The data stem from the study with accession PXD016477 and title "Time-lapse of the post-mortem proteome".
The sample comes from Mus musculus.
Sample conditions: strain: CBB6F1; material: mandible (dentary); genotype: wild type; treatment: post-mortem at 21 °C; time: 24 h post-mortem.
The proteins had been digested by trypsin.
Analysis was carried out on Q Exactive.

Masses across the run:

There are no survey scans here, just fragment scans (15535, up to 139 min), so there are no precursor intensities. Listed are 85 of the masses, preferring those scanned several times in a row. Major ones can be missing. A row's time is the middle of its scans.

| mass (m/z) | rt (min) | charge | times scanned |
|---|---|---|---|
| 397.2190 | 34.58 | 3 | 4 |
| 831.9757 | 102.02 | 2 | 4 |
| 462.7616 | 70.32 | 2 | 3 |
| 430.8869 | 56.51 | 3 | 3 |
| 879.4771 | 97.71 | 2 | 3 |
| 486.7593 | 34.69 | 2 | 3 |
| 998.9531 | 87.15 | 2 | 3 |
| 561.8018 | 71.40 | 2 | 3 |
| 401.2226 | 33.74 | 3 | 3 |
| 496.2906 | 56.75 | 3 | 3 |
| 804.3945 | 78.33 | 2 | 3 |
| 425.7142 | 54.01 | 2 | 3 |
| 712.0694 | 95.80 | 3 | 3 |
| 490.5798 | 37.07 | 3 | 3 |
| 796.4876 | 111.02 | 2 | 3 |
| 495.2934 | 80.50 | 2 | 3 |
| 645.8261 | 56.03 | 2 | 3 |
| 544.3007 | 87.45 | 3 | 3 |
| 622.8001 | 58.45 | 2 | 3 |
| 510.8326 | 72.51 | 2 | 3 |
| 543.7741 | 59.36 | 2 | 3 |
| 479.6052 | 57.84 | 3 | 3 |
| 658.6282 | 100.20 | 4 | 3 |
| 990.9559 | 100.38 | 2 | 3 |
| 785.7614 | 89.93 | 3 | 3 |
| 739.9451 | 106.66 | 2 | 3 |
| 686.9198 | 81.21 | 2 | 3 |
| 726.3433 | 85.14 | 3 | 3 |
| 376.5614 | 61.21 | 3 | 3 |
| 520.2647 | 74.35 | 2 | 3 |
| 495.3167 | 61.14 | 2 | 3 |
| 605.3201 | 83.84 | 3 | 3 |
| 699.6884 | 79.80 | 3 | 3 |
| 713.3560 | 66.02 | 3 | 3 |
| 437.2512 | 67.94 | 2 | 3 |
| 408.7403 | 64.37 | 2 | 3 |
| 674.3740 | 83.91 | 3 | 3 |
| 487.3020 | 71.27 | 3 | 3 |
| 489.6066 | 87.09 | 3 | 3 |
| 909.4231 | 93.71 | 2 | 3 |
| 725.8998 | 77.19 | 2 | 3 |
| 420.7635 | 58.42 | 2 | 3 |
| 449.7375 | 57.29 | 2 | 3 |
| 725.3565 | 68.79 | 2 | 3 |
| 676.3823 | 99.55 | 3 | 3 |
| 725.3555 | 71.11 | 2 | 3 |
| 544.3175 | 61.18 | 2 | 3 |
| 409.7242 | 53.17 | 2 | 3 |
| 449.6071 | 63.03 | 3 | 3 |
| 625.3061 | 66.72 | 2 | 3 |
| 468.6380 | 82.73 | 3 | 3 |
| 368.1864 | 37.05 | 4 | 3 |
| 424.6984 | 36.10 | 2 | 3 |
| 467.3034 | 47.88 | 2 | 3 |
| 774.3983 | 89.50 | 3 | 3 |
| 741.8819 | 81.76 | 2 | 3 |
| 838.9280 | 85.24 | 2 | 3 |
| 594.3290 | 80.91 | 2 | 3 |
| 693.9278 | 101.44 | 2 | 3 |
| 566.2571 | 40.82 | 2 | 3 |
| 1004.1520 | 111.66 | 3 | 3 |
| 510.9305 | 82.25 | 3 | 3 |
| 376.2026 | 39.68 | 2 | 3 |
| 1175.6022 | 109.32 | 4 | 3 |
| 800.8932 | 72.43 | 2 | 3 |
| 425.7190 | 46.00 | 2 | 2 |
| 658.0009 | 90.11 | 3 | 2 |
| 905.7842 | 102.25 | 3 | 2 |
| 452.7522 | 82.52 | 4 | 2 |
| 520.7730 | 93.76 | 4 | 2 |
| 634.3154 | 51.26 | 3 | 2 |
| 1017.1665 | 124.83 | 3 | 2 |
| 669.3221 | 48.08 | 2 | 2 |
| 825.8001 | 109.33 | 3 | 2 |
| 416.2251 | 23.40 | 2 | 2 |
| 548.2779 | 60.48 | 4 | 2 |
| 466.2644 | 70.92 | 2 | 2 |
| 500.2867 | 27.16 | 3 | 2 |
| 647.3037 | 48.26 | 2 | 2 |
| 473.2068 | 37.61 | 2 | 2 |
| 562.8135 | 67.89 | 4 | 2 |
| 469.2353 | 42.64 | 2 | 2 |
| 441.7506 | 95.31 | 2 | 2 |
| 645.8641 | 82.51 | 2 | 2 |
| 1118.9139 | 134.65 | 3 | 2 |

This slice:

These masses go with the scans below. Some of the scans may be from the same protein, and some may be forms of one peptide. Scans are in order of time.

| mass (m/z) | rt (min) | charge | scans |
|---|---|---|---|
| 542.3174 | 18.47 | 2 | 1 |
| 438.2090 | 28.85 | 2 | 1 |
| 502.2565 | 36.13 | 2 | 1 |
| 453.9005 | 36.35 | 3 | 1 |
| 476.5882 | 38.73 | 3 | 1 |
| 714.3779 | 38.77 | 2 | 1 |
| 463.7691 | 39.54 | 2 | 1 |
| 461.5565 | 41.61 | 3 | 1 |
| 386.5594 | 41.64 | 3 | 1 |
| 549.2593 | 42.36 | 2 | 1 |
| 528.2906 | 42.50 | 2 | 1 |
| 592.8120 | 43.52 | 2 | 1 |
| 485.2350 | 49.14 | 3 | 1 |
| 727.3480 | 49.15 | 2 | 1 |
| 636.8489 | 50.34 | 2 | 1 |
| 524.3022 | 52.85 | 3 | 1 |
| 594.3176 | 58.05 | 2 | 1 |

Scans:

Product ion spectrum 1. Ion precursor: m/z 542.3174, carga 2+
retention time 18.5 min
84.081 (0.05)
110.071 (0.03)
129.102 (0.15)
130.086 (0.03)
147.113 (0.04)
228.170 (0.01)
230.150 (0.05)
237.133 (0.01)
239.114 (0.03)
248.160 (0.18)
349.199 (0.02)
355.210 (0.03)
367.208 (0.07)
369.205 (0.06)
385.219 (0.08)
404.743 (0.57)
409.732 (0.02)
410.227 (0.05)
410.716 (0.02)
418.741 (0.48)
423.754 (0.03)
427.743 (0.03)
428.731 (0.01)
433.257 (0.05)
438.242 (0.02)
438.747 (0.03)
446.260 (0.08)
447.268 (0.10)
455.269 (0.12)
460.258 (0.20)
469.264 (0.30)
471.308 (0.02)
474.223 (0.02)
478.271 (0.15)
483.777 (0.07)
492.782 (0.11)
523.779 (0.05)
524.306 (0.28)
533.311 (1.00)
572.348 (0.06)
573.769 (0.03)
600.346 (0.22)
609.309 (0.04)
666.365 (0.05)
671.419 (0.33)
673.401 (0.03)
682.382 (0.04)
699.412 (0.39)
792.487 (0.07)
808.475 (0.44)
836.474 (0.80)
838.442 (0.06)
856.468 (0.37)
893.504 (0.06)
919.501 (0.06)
Likeliest peptide: VKSREVHTK, probability 0.99
Source protein: Myosin-1 (Myh1, Q5SX40) (or a close relative)
Annotation:
m/z 533.311: precursor-18^2
m/z 836.474: b(7)
m/z 418.741: b(7)^2
m/z 808.475: a(7)
m/z 699.412: b(6)
m/z 856.468: y(7)
m/z 671.419: a(6)
m/z 469.264: b(8)^2
m/z 600.346: b(5)
m/z 460.258: b(8)-18^2
m/z 248.160: y(2)
m/z 129.102: y(1)-18
m/z 492.782: y(8)^2
m/z 385.219: y(3)
m/z 367.208: y(3)-18
m/z 483.777: y(8)-18^2
m/z 572.348: a(5)
m/z 410.227: b(7)-17^2
m/z 230.150: y(2)-18
m/z 84.081: immonium K-17
m/z 147.113: y(1)
m/z 682.382: b(6)-17
m/z 239.114: internal HT
m/z 110.071: immonium H
m/z 130.086: y(1)-17
m/z 471.308: b(4)
m/z 409.732: b(7)-18^2
m/z 237.133: internal VH
m/z 428.731: y(7)^2
m/z 228.170: b(2)

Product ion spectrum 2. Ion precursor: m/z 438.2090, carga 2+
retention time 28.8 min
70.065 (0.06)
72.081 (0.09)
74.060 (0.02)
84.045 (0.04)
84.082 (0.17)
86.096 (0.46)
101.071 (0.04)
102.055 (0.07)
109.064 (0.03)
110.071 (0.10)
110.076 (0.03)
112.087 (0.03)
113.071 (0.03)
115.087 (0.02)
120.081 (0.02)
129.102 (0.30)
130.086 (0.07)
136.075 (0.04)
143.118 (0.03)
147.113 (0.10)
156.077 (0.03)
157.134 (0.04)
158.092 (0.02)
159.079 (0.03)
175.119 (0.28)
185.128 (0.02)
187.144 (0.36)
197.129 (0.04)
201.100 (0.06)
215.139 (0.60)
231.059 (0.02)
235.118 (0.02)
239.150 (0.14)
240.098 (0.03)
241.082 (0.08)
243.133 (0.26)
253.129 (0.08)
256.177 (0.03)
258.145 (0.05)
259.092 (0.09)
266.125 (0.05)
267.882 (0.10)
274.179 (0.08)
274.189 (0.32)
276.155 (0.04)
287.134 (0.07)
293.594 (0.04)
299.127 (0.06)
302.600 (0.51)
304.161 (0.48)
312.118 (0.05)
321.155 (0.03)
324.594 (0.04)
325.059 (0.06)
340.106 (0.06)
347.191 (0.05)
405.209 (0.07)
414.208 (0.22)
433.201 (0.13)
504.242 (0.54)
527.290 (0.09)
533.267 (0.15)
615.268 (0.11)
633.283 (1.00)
Likeliest peptide: LEEAEER, probability 0.98
Source protein: Myosin-1 (Myh1, Q5SX40) (or a close relative)
Annotation:
m/z 633.283: y(5)
m/z 215.139: a(2)
m/z 504.242: y(4)
m/z 304.161: y(2)
m/z 86.096: immonium L/I
m/z 175.119: y(1)
m/z 243.133: b(2)
m/z 433.201: y(3)
m/z 615.268: y(5)-18
m/z 259.092: internal EE
m/z 241.082: internal EE-18
m/z 102.055: immonium E
m/z 287.134: y(2)-17
m/z 84.045: immonium E-18
m/z 112.087: immonium R-17
m/z 158.092: y(1)-17

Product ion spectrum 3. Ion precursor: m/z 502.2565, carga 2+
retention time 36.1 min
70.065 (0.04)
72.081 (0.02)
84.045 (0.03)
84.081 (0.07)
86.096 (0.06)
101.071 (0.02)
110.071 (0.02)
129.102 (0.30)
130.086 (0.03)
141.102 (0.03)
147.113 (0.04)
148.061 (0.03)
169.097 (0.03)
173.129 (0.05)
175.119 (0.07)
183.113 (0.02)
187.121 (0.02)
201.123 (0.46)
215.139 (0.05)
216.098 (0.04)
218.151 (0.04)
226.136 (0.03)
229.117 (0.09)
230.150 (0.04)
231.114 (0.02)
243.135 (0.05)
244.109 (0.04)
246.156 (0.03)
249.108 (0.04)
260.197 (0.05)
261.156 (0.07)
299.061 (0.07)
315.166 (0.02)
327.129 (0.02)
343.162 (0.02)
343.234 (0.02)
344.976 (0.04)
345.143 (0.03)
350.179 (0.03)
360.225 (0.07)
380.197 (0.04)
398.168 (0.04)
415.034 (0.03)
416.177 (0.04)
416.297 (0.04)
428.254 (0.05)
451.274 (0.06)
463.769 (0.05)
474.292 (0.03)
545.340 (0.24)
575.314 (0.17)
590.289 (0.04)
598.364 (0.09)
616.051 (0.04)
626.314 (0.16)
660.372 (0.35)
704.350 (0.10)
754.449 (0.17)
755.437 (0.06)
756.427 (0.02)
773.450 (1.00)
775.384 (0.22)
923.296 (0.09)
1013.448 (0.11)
Likeliest peptide: DIAESQVNK, probability 0.99
Source protein: Myosin-1 (Myh1, Q5SX40) (or a close relative)
Annotation:
m/z 201.123: a(2)
m/z 129.102: y(1)-18
m/z 775.384: y(7)
m/z 575.314: y(5)
m/z 704.350: y(6)
m/z 229.117: b(2)
m/z 360.225: y(3)
m/z 261.156: y(2)
m/z 84.081: immonium K-17
m/z 86.096: immonium L/I
m/z 147.113: y(1)
m/z 416.177: internal AESQ
m/z 84.045: immonium E-18
m/z 130.086: y(1)-17
m/z 345.143: internal ESQ
m/z 315.166: internal SQV
m/z 101.071: immonium Q
m/z 72.081: immonium V
m/z 327.129: internal ESQ-18

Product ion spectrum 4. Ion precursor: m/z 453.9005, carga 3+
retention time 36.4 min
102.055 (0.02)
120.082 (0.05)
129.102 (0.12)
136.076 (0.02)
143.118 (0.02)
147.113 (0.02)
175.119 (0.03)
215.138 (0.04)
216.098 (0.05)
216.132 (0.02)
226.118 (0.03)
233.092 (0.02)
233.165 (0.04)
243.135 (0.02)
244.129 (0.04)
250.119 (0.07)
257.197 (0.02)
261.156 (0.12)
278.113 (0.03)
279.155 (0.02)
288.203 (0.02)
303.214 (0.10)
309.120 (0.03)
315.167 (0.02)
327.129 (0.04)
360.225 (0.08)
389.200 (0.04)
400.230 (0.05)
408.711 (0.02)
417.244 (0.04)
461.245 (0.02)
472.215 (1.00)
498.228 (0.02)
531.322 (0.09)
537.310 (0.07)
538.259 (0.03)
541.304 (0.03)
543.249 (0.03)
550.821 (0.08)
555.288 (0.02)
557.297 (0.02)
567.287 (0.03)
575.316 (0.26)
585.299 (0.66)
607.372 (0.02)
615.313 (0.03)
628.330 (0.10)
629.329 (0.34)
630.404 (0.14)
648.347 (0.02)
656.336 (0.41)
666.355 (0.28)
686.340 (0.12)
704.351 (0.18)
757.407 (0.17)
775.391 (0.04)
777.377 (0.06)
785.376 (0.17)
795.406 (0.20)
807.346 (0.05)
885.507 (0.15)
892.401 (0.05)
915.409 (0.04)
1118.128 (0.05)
Against scan 3, the neutral mass is about 356.18 Da heavier. The peaks in common include that scan's y(1), y(2), y(3), y(5), y(6) and y(7). Shifted by that mass: scan 3's b(2) to 585.299 (b(5) here).
Likeliest peptide: ERADIAESQVNK, probability 0.99
Source protein: Myosin-1 (Myh1, Q5SX40) (or a close relative)
Annotation:
m/z 472.215: b(4)
m/z 585.299: b(5)
m/z 656.336: b(6)
m/z 575.316: y(5)
m/z 704.351: y(6)
m/z 785.376: b(7)
m/z 129.102: y(1)-18
m/z 686.340: y(6)-18
m/z 261.156: y(2)
m/z 360.225: y(3)
m/z 216.098: internal SQ
m/z 244.129: y(2)-17
m/z 775.391: y(7)
m/z 567.287: b(5)-18
m/z 315.167: internal SQV
m/z 102.055: a(1)
m/z 279.155: y(5)-18^2
m/z 147.113: y(1)

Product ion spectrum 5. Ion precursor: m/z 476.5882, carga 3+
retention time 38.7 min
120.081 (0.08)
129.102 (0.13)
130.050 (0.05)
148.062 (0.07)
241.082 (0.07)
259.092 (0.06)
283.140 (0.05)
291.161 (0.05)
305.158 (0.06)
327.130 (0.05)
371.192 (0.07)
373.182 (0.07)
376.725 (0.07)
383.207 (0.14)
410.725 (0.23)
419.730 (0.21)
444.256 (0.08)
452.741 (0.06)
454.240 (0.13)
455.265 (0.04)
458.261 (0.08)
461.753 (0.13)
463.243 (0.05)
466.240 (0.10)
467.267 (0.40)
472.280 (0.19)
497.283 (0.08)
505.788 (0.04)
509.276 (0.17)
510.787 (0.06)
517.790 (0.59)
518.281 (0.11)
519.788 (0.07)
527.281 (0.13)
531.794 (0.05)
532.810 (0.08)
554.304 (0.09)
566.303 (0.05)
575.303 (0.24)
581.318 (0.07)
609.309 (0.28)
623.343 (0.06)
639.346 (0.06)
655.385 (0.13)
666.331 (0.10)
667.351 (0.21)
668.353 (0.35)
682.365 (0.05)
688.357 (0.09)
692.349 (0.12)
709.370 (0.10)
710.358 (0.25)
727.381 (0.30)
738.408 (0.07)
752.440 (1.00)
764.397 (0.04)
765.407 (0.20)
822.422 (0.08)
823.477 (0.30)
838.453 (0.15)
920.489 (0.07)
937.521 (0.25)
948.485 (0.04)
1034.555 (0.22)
Likeliest peptide: SREVHTKIISEE, probability 0.99
Source protein: Myosin-1 (Myh1, Q5SX40) (or a close relative)
Annotation:
m/z 467.267: b(8)-18^2
m/z 609.309: b(5)
m/z 710.358: b(6)
m/z 410.725: b(7)-18^2
m/z 419.730: b(7)^2
m/z 838.453: b(7)
m/z 454.240: b(4)-18
m/z 692.349: b(6)-18
m/z 532.810: b(9)^2
m/z 581.318: a(5)
m/z 148.062: y(1)
m/z 373.182: b(3)
m/z 259.092: y(2)-18
m/z 305.158: b(5)^2
m/z 130.050: y(1)-18
m/z 682.365: a(6)

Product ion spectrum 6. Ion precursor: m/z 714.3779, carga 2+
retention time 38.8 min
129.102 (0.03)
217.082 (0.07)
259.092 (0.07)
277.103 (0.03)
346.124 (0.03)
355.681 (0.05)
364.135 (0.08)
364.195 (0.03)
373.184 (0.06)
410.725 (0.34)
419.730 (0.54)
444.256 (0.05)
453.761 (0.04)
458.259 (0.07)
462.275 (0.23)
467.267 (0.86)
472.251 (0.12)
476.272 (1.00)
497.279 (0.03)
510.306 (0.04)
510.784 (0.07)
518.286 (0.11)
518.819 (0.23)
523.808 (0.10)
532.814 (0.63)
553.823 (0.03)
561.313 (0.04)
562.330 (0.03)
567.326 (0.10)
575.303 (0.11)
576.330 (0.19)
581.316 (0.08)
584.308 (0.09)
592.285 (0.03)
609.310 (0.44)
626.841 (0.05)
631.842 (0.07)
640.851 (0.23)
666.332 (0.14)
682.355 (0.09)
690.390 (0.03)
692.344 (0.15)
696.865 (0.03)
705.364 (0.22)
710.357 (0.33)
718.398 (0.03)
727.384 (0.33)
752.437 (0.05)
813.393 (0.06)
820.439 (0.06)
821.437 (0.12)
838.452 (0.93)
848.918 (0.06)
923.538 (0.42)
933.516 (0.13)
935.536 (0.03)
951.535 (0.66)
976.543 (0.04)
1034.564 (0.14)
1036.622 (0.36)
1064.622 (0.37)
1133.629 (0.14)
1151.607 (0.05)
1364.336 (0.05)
Same neutral mass as scan 5, in a different charge state and at about the same time. Recurring here: that scan's b(3), b(5), b(6), b(7), b(7)^2 and b(9)^2.
Likeliest peptide: SREVHTKIISEE, probability 0.90; alternatively SERVHTKIISEE, probability 0.05
The order of two neighbouring residues is in doubt.
Source protein: Myosin-1 (Myh1, Q5SX40) (or a close relative)
Annotation (best match):
m/z 476.272: b(8)^2
m/z 838.452: b(7)
m/z 467.267: b(8)-18^2
m/z 951.535: b(8)
m/z 532.814: b(9)^2
m/z 419.730: b(7)^2
m/z 609.310: b(5)
m/z 923.538: a(8)
m/z 1064.622: b(9)
m/z 1036.622: a(9)
m/z 410.725: b(7)-18^2
m/z 710.357: b(6)
m/z 640.851: b(11)^2
m/z 576.330: b(10)^2
m/z 692.344: b(6)-18
m/z 472.251: b(4)
m/z 523.808: b(9)-18^2
m/z 567.326: b(10)-18^2
m/z 364.135: y(3)
m/z 581.316: a(5)
m/z 631.842: b(11)-18^2
m/z 217.082: internal SE
m/z 259.092: y(2)-18
m/z 820.439: b(7)-18
m/z 373.184: b(3)
m/z 355.681: b(6)^2
m/z 444.256: a(4)
m/z 718.398: y(6)
m/z 346.124: y(3)-18
m/z 592.285: b(5)-17
m/z 277.103: y(2)

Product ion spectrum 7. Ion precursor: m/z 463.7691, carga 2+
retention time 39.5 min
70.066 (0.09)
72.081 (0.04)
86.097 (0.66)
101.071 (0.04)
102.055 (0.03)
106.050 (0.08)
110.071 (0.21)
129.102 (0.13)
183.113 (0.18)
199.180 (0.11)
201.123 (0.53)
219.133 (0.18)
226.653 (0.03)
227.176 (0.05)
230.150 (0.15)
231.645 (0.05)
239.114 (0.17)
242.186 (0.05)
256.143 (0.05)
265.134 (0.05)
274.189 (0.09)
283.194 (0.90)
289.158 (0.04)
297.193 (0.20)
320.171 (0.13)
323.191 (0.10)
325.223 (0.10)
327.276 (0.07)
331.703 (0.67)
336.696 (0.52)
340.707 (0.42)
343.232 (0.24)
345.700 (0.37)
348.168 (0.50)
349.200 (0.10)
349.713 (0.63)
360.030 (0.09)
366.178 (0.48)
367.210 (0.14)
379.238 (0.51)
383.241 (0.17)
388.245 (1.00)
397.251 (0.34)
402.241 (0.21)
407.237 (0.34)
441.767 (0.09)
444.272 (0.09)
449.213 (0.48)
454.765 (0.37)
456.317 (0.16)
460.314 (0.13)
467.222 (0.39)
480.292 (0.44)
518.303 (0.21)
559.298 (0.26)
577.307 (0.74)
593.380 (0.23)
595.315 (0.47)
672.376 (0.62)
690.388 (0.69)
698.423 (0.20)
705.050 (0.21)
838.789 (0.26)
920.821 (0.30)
Likeliest peptide: EVHTKIIS, probability 0.99
Source protein: Myosin-1 (Myh1, Q5SX40) (or a close relative)
Annotation:
m/z 577.307: b(5)-18
m/z 690.388: b(6)-18
m/z 86.097: immonium L/I
m/z 349.713: y(6)^2
m/z 201.123: a(2)
m/z 348.168: b(3)-18
m/z 366.178: b(3)
m/z 449.213: b(4)-18
m/z 595.315: b(5)
m/z 480.292: internal HTKI
m/z 340.707: y(6)-18^2
m/z 467.222: b(4)
m/z 454.765: precursor-18^2
m/z 345.700: b(6)-18^2
m/z 343.232: internal TKI
m/z 402.241: b(7)-18^2
m/z 110.071: immonium H
m/z 698.423: y(6)
m/z 219.133: y(2)
m/z 239.114: internal HT
m/z 456.317: internal TKII
m/z 230.150: internal TK
m/z 367.210: internal HTK
m/z 460.314: y(4)
m/z 199.180: internal II-28
m/z 349.200: internal HTK-18
m/z 325.223: internal TKI-18
m/z 106.050: y(1)
m/z 242.186: internal KI
m/z 227.176: internal II
m/z 289.158: b(5)-18^2
m/z 72.081: immonium V
m/z 102.055: a(1)

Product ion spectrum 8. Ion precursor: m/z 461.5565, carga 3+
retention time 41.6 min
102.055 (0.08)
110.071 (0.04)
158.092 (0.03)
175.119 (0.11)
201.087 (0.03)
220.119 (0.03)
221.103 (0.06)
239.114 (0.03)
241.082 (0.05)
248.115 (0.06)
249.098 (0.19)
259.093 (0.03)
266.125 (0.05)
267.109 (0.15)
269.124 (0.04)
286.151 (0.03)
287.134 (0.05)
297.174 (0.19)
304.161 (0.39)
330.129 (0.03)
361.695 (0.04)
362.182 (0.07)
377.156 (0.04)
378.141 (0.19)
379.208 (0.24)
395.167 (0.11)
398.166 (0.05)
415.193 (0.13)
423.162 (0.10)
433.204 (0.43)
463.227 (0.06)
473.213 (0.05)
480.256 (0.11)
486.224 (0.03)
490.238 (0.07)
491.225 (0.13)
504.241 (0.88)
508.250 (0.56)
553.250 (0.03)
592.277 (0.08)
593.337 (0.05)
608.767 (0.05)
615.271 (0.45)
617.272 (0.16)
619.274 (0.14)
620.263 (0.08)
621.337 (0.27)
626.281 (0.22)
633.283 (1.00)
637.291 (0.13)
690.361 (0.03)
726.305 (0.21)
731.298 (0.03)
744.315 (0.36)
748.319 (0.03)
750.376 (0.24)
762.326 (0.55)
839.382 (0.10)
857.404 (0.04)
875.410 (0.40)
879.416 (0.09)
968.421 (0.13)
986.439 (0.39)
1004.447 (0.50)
Likeliest peptide: IQHELEEAEER, probability 0.50; alternatively LQHELEEAEER, probability 0.50
The I/L forms fit the peaks equally well.
Source protein: Myosin-1 (Myh1, Q5SX40) (or a close relative)
Annotation (best match):
m/z 633.283: y(5)
m/z 504.241: y(4)
m/z 508.250: b(4)
m/z 762.326: y(6)
m/z 1004.447: y(8)
m/z 615.271: y(5)-18
m/z 433.204: y(3)
m/z 875.410: y(7)
m/z 304.161: y(2)
m/z 986.439: y(8)-18
m/z 744.315: y(6)-18
m/z 621.337: b(5)
m/z 379.208: b(3)
m/z 750.376: b(6)
m/z 626.281: y(10)-18^2
m/z 249.098: internal HE-18
m/z 267.109: internal HE
m/z 415.193: y(3)-18
m/z 491.225: b(4)-17
m/z 395.167: internal QHE
m/z 480.256: a(4)
m/z 175.119: y(1)
m/z 879.416: b(7)
m/z 102.055: immonium E
m/z 362.182: b(3)-17
m/z 490.238: b(4)-18
m/z 241.082: internal EE-18
m/z 266.125: internal QH
m/z 287.134: y(2)-17
m/z 593.337: a(5)
m/z 110.071: immonium H
m/z 377.156: internal QHE-18
m/z 857.404: y(7)-18
m/z 330.129: internal EEA
m/z 259.093: internal EE
m/z 239.114: internal HE-28
m/z 201.087: internal EA
m/z 158.092: y(1)-17
m/z 286.151: y(2)-18

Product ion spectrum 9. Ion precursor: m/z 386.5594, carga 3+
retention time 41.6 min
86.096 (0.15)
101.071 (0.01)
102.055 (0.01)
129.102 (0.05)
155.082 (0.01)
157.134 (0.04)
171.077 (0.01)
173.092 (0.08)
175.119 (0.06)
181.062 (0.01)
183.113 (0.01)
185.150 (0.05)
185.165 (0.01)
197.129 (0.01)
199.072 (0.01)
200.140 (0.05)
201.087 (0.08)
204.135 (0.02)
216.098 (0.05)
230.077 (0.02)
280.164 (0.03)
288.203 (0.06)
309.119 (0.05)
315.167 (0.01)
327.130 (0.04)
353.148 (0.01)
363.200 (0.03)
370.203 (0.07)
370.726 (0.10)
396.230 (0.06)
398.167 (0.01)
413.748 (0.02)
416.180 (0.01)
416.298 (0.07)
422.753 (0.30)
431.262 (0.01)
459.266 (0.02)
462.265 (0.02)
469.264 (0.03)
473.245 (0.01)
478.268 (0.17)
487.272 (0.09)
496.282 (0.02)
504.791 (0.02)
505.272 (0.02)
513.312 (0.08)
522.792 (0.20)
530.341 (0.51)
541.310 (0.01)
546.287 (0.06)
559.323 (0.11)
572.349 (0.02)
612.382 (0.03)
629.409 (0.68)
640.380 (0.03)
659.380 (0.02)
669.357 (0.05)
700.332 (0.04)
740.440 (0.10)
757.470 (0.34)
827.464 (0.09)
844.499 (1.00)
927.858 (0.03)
Likeliest peptide: IAESQVNKLR, probability 0.99
Source protein: Myosin-1 (Myh1, Q5SX40) (or a close relative)
Annotation:
m/z 844.499: y(7)
m/z 629.409: y(5)
m/z 530.341: y(4)
m/z 757.470: y(6)
m/z 422.753: y(7)^2
m/z 522.792: y(9)^2
m/z 478.268: y(8)-18^2
m/z 86.096: immonium L/I
m/z 740.440: y(6)-17
m/z 370.726: y(6)-17^2
m/z 487.272: y(8)^2
m/z 173.092: internal AE-28
m/z 513.312: y(4)-17
m/z 201.087: internal AE
m/z 416.298: y(3)
m/z 288.203: y(2)
m/z 175.119: y(1)
m/z 216.098: internal SQ
m/z 200.140: y(3)-17^2
m/z 157.134: a(2)
m/z 612.382: y(5)-17
m/z 413.748: y(7)-18^2
m/z 416.180: internal AESQ
m/z 102.055: immonium E
m/z 315.167: internal SQV
m/z 101.071: immonium Q

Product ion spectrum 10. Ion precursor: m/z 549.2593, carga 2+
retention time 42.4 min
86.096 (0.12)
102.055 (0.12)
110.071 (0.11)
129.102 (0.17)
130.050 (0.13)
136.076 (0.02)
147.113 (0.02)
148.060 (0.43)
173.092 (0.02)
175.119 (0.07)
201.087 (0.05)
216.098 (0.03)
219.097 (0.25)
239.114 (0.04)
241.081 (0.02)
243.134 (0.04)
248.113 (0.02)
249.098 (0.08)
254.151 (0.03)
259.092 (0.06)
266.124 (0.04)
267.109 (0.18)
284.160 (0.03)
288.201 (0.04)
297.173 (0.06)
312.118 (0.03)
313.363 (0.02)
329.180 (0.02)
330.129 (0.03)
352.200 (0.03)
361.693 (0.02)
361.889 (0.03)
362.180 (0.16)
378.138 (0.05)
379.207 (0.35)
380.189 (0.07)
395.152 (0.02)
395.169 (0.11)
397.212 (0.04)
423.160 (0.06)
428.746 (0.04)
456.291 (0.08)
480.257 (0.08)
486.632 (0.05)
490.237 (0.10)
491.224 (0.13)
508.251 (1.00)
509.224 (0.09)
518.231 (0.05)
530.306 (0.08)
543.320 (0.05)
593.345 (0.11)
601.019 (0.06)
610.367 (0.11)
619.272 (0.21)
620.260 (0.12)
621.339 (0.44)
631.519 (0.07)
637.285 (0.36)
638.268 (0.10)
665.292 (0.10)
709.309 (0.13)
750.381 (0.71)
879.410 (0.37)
Likeliest peptide: IQHELEEAE, probability 0.50; alternatively LQHELEEAE, probability 0.50
The I/L forms fit the peaks equally well.
Source protein: Myosin-1 (Myh1, Q5SX40) (or a close relative)
Annotation (best match):
m/z 508.251: b(4)
m/z 750.381: b(6)
m/z 621.339: b(5)
m/z 148.060: y(1)
m/z 879.410: b(7)
m/z 379.207: b(3)
m/z 219.097: y(2)
m/z 267.109: internal HE
m/z 362.180: b(3)-17
m/z 491.224: b(4)-17
m/z 130.050: y(1)-18
m/z 102.055: immonium E
m/z 86.096: immonium L/I
m/z 395.169: internal QHE
m/z 110.071: immonium H
m/z 490.237: b(4)-18
m/z 480.257: a(4)
m/z 249.098: internal HE-18
m/z 259.092: internal EE
m/z 201.087: y(2)-18
m/z 243.134: internal EL
m/z 239.114: internal HE-28
m/z 266.124: internal QH
m/z 330.129: y(3)-18
m/z 241.081: internal EE-18

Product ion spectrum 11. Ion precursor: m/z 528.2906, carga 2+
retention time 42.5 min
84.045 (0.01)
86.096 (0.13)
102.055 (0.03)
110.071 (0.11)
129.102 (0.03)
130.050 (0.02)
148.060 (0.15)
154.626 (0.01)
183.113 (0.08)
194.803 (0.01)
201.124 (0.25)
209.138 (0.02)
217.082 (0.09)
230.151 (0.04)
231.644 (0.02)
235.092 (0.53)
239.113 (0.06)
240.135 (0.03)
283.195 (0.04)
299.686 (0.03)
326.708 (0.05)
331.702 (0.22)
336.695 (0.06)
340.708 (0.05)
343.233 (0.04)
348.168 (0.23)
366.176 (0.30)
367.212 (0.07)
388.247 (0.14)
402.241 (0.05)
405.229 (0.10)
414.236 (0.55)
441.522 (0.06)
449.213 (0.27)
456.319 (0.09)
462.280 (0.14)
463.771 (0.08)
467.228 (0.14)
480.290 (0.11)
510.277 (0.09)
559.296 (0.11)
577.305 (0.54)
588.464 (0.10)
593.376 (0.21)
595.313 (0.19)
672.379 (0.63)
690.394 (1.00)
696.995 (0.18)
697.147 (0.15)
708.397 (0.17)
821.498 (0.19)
Compared with scan 7, the neutral mass is about 129.04 Da heavier. The peaks in common include scan 7's b(3), b(4) and b(5). Shifted by that mass, divided by the ion's charge: scan 7's y(1) to 235.092 (y(2) here), y(6)^2 to 414.236 (y(7)^2 here).
Likeliest peptide: EVHTKIISE, probability 0.99
Source protein: Myosin-1 (Myh1, Q5SX40) (or a close relative)
Annotation:
m/z 690.394: y(6)
m/z 414.236: y(7)^2
m/z 577.305: b(5)-18
m/z 235.092: y(2)
m/z 366.176: b(3)
m/z 449.213: b(4)-18
m/z 201.124: a(2)
m/z 348.168: b(3)-18
m/z 821.498: b(7)
m/z 595.313: b(5)
m/z 708.397: b(6)
m/z 148.060: y(1)
m/z 467.228: b(4)
m/z 86.096: immonium L/I
m/z 110.071: immonium H
m/z 480.290: internal HTKI
m/z 405.229: y(7)-18^2
m/z 456.319: internal TKII
m/z 217.082: y(2)-18
m/z 463.771: y(8)^2
m/z 367.212: internal HTK
m/z 336.695: y(6)-18^2
m/z 239.113: internal HT
m/z 402.241: b(7)-18^2
m/z 343.233: internal TKI
m/z 230.151: internal TK
m/z 102.055: a(1)
m/z 130.050: y(1)-18
m/z 84.045: immonium E-18

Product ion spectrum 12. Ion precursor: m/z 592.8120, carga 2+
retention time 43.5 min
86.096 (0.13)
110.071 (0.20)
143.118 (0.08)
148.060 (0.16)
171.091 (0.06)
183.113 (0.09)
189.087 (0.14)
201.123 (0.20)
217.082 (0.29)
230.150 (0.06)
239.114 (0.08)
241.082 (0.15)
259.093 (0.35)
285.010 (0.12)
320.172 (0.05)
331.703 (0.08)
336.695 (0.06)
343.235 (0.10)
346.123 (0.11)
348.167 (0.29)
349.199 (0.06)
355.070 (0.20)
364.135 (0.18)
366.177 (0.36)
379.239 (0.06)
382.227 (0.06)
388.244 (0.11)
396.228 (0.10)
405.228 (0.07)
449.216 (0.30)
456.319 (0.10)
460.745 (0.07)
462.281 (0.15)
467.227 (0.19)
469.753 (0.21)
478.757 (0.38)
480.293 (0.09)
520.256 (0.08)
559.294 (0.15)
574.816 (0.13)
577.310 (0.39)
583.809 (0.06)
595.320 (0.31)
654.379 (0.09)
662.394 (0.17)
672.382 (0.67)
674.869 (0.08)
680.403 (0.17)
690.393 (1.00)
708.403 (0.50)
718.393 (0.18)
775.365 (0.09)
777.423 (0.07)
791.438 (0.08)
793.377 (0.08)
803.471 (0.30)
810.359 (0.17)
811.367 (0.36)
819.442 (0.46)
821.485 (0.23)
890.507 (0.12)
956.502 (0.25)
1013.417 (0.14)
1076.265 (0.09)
Against scan 11, the neutral mass is about 129.04 Da heavier. The peaks in common include that scan's b(3), b(4), b(5), b(6), b(7) and y(1). Shifted by that mass, divided by the ion's charge: that scan's y(2) to 364.135 (y(3) here), y(6) to 819.442 (y(7) here), y(7)^2 to 478.757 (y(8)^2 here).
Likeliest peptide: EVHTKIISEE, probability 0.99
Source protein: Myosin-1 (Myh1, Q5SX40) (or a close relative)
Annotation:
m/z 690.393: b(6)-18
m/z 708.403: b(6)
m/z 819.442: y(7)
m/z 577.310: b(5)-18
m/z 478.757: y(8)^2
m/z 366.177: b(3)
m/z 259.093: y(2)-18
m/z 595.320: b(5)
m/z 803.471: b(7)-18
m/z 449.216: b(4)-18
m/z 348.167: b(3)-18
m/z 217.082: internal SE
m/z 956.502: y(8)
m/z 821.485: b(7)
m/z 469.753: y(8)-18^2
m/z 110.071: immonium H
m/z 201.123: a(2)
m/z 467.227: b(4)
m/z 364.135: y(3)
m/z 718.393: y(6)
m/z 148.060: y(1)
m/z 189.087: internal SE-28
m/z 86.096: immonium L/I
m/z 890.507: b(8)-18
m/z 346.123: y(3)-18
m/z 456.319: internal TKII
m/z 343.235: internal TKI
m/z 480.293: internal HTKI
m/z 239.114: internal HT
m/z 583.809: precursor-18^2
m/z 230.150: internal TK

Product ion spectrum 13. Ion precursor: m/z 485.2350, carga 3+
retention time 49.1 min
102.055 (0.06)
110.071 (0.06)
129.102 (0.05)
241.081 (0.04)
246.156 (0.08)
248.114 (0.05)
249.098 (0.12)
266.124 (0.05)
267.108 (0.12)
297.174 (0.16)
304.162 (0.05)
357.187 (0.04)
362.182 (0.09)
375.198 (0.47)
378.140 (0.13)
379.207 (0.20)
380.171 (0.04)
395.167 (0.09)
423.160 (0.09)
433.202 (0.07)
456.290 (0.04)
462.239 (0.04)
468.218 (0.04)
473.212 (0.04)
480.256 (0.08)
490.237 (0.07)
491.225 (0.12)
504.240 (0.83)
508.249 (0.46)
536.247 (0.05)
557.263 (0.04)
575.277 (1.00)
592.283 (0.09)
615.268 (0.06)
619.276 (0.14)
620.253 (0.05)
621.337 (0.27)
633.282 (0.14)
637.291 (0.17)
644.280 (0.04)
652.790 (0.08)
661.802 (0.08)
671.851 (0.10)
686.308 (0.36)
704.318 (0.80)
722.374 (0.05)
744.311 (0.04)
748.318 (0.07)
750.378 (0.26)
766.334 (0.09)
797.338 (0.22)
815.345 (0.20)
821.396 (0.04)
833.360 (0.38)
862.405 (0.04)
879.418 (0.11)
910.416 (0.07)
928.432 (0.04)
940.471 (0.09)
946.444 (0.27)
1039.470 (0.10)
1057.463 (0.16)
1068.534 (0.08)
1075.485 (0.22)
Likeliest peptide: IQHELEEAEERA, probability 0.50; alternatively LQHELEEAEERA, probability 0.50
The I/L forms fit the peaks equally well.
Source protein: Myosin-1 (Myh1, Q5SX40) (or a close relative)
Annotation (best match):
m/z 575.277: y(5)
m/z 504.240: y(4)
m/z 704.318: y(6)
m/z 375.198: y(3)
m/z 508.249: b(4)
m/z 833.360: y(7)
m/z 686.308: y(6)-18
m/z 621.337: b(5)
m/z 946.444: y(8)
m/z 750.378: b(6)
m/z 1075.485: y(9)
m/z 379.207: b(3)
m/z 815.345: y(7)-18
m/z 249.098: internal HE-18
m/z 267.108: internal HE
m/z 491.225: b(4)-17
m/z 879.418: b(7)
m/z 362.182: b(3)-17
m/z 395.167: internal QHE
m/z 246.156: y(2)
m/z 480.256: a(4)
m/z 661.802: y(11)-18^2
m/z 490.237: b(4)-18
m/z 102.055: immonium E
m/z 110.071: immonium H
m/z 266.124: internal QH
m/z 557.263: y(5)-18
m/z 928.432: y(8)-18
m/z 357.187: y(3)-18

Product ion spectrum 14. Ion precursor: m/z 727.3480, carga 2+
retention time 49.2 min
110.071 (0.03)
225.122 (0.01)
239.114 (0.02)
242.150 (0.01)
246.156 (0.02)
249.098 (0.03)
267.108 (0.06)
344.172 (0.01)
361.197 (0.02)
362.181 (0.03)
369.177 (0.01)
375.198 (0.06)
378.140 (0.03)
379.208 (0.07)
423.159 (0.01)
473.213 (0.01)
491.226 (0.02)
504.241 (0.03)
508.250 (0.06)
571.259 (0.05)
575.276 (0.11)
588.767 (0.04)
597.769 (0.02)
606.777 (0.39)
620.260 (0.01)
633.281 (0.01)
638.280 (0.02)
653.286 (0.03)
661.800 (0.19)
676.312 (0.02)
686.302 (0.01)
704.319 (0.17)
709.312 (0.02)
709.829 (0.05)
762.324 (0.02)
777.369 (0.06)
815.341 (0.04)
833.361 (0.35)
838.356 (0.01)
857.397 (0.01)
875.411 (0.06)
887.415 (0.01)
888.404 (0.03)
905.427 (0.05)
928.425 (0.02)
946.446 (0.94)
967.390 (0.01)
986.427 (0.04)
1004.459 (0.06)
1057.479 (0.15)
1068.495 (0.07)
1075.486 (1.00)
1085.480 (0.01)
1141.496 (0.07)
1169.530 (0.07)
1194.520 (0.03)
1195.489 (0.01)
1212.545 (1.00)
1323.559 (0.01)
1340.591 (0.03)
Likeliest peptide: IQHELEEAEERA, probability 0.50; alternatively LQHELEEAEERA, probability 0.50
The I/L forms fit the peaks equally well.
Source protein: Myosin-1 (Myh1, Q5SX40) (or a close relative)
Annotation (best match):
m/z 1075.486: y(9)
m/z 1212.545: y(10)
m/z 946.446: y(8)
m/z 606.777: y(10)^2
m/z 833.361: y(7)
m/z 661.800: y(11)-18^2
m/z 704.319: y(6)
m/z 1057.479: y(9)-18
m/z 575.276: y(5)
m/z 379.208: b(3)
m/z 375.198: y(3)
m/z 508.250: b(4)
m/z 267.108: internal HE
m/z 362.181: b(3)-17
m/z 110.071: immonium H
m/z 249.098: internal HE-18
m/z 504.241: y(4)
m/z 597.769: y(10)-18^2
m/z 491.226: b(4)-17
m/z 239.114: internal HE-28
m/z 361.197: b(3)-18
m/z 246.156: y(2)
m/z 242.150: b(2)
m/z 225.122: b(2)-17

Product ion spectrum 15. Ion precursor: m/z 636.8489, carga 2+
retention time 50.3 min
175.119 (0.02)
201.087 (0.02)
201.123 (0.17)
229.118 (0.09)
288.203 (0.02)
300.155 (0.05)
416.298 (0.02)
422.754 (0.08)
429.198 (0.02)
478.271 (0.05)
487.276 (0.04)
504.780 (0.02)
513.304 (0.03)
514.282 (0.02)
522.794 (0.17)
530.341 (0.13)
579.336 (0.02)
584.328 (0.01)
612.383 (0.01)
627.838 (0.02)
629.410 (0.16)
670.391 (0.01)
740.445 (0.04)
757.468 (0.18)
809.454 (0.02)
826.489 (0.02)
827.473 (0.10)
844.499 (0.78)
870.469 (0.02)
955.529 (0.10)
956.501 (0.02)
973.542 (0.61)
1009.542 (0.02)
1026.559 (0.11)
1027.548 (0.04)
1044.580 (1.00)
Relative to scan 9, the neutral mass is about 115.03 Da heavier. Recurring here: that scan's y(3), y(4), y(5), y(6), y(7), y(7)^2, y(8)^2 and y(9)^2.
Likeliest peptide: DIAESQVNKLR, probability 0.99
Source protein: Myosin-1 (Myh1, Q5SX40) (or a close relative)
Annotation:
m/z 1044.580: y(9)
m/z 844.499: y(7)
m/z 973.542: y(8)
m/z 757.468: y(6)
m/z 201.123: a(2)
m/z 522.794: y(9)^2
m/z 629.410: y(5)
m/z 530.341: y(4)
m/z 955.529: y(8)-18
m/z 827.473: y(7)-17
m/z 229.118: b(2)
m/z 422.754: y(7)^2
m/z 478.271: y(8)-18^2
m/z 300.155: b(3)
m/z 1027.548: y(9)-17
m/z 487.276: y(8)^2
m/z 740.445: y(6)-17
m/z 416.298: y(3)
m/z 579.336: y(10)^2
m/z 201.087: internal AE
m/z 429.198: b(4)
m/z 826.489: y(7)-18
m/z 514.282: y(9)-17^2
m/z 627.838: precursor-18^2
m/z 175.119: y(1)
m/z 288.203: y(2)
m/z 612.383: y(5)-17

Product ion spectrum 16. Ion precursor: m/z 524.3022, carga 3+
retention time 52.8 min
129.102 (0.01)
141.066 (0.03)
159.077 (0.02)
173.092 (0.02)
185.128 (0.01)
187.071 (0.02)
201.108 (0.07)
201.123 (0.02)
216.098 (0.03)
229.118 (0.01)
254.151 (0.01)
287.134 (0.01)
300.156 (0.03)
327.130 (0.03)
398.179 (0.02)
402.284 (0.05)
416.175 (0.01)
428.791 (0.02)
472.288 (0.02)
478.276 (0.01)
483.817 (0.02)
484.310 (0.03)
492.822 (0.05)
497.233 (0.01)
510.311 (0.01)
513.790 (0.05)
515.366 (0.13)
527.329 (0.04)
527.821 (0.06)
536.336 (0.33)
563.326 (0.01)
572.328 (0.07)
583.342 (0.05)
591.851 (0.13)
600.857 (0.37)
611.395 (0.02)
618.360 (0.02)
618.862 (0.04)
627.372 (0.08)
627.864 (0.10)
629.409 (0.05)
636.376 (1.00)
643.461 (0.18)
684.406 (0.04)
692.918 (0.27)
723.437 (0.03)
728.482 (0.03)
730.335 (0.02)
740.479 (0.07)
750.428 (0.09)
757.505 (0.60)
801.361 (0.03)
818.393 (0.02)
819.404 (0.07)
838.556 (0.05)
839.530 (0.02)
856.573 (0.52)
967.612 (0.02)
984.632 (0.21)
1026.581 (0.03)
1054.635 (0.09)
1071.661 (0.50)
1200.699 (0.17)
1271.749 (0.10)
Likeliest peptide: ADIAESQVNKLRVK, probability 0.99
Source protein: Myosin-1 (Myh1, Q5SX40) (or a close relative)
Annotation:
m/z 636.376: y(11)^2
m/z 757.505: y(6)
m/z 856.573: y(7)
m/z 1071.661: y(9)
m/z 600.857: y(10)^2
m/z 536.336: y(9)^2
m/z 692.918: y(12)^2
m/z 984.632: y(8)
m/z 643.461: y(5)
m/z 1200.699: y(10)
m/z 515.366: y(4)
m/z 591.851: y(10)-18^2
m/z 1271.749: y(11)
m/z 627.864: y(11)-17^2
m/z 750.428: y(13)^2
m/z 1054.635: y(9)-17
m/z 627.372: y(11)-18^2
m/z 740.479: y(6)-17
m/z 527.821: y(9)-17^2
m/z 402.284: y(3)
m/z 492.822: y(8)^2
m/z 684.406: y(12)-17^2
m/z 527.329: y(9)-18^2
m/z 300.156: b(3)
m/z 484.310: y(8)-17^2
m/z 216.098: internal SQ
m/z 187.071: b(2)
m/z 967.612: y(8)-17
m/z 159.077: a(2)
m/z 201.123: internal DI-28
m/z 428.791: y(7)^2
m/z 185.128: internal IA
m/z 229.118: internal DI
m/z 416.175: internal AESQ
m/z 129.102: y(1)-18

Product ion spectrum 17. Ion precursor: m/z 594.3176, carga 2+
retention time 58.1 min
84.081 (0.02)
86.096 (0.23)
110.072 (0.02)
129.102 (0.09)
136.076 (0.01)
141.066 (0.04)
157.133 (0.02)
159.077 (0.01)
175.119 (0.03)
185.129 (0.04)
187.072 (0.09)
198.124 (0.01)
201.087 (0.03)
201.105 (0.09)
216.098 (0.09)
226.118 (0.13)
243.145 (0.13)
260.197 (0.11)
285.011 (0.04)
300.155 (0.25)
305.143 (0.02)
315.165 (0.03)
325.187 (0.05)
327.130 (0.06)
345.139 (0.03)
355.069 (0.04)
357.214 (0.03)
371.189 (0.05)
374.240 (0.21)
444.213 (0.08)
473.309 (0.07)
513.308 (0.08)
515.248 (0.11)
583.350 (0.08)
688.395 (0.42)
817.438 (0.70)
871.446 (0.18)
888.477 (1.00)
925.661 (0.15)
Relative to scan 16, the neutral mass is about 383.26 Da lighter. Recurring here: scan 16's b(2) and b(3). Moved by the same mass: scan 16's y(5) to 260.197 (y(2) here), y(6) to 374.240 (y(3) here), y(7) to 473.309 (y(4) here), y(9) to 688.395 (y(6) here), y(10) to 817.438 (y(7) here).
Likeliest peptide: ADIAESQVNKL, probability 0.99
Source protein: Myosin-1 (Myh1, Q5SX40) (or a close relative)
Annotation:
m/z 888.477: y(8)
m/z 817.438: y(7)
m/z 688.395: y(6)
m/z 300.155: b(3)
m/z 86.096: immonium L/I
m/z 374.240: y(3)
m/z 871.446: y(8)-17
m/z 243.145: internal NK
m/z 260.197: y(2)
m/z 187.072: b(2)
m/z 216.098: internal SQ
m/z 473.309: y(4)
m/z 327.130: internal ESQ-18
m/z 371.189: b(4)
m/z 185.129: internal IA
m/z 315.165: internal SQV
m/z 357.214: y(3)-17
m/z 345.139: internal ESQ
m/z 201.087: internal AE
m/z 84.081: immonium K-17
m/z 157.133: internal IA-28
m/z 159.077: a(2)

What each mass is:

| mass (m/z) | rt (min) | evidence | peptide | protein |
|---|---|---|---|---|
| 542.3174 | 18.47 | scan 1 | VKSREVHTK | Myh1 (or a close relative) |
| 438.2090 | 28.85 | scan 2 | LEEAEER | Myh1 (or a close relative) |
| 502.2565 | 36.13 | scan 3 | DIAESQVNK | Myh1 (or a close relative) |
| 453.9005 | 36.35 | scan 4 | ERADIAESQVNK | Myh1 (or a close relative) |
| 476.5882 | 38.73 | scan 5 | SREVHTKIISEE | Myh1 (or a close relative) |
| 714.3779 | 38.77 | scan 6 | SREVHTKIISEE | Myh1 (or a close relative) |
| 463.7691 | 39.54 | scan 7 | EVHTKIIS | Myh1 (or a close relative) |
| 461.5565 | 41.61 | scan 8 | IQHELEEAEER (I or L uncertain) | Myh1 (or a close relative) |
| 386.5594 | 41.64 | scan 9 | IAESQVNKLR | Myh1 (or a close relative) |
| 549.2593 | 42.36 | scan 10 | IQHELEEAE (I or L uncertain) | Myh1 (or a close relative) |
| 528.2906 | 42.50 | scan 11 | EVHTKIISE | Myh1 (or a close relative) |
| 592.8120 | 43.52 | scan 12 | EVHTKIISEE | Myh1 (or a close relative) |
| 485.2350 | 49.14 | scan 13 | IQHELEEAEERA (I or L uncertain) | Myh1 (or a close relative) |
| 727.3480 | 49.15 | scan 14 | IQHELEEAEERA (I or L uncertain) | Myh1 (or a close relative) |
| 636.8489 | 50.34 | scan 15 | DIAESQVNKLR | Myh1 (or a close relative) |
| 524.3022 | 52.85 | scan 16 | ADIAESQVNKLRVK | Myh1 (or a close relative) |
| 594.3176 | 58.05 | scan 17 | ADIAESQVNKL | Myh1 (or a close relative) |

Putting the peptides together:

- Scans 1, 2, 3, 4, 5, 6, 7, 8, 9, 10, 11, 12, 13, 14, 15, 16 and 17: 15 peptides of Myosin-1 (Myh1, Q5SX40). These scans cover residues 1906-1942 of its 1942 residues. Each could also come from a close relative.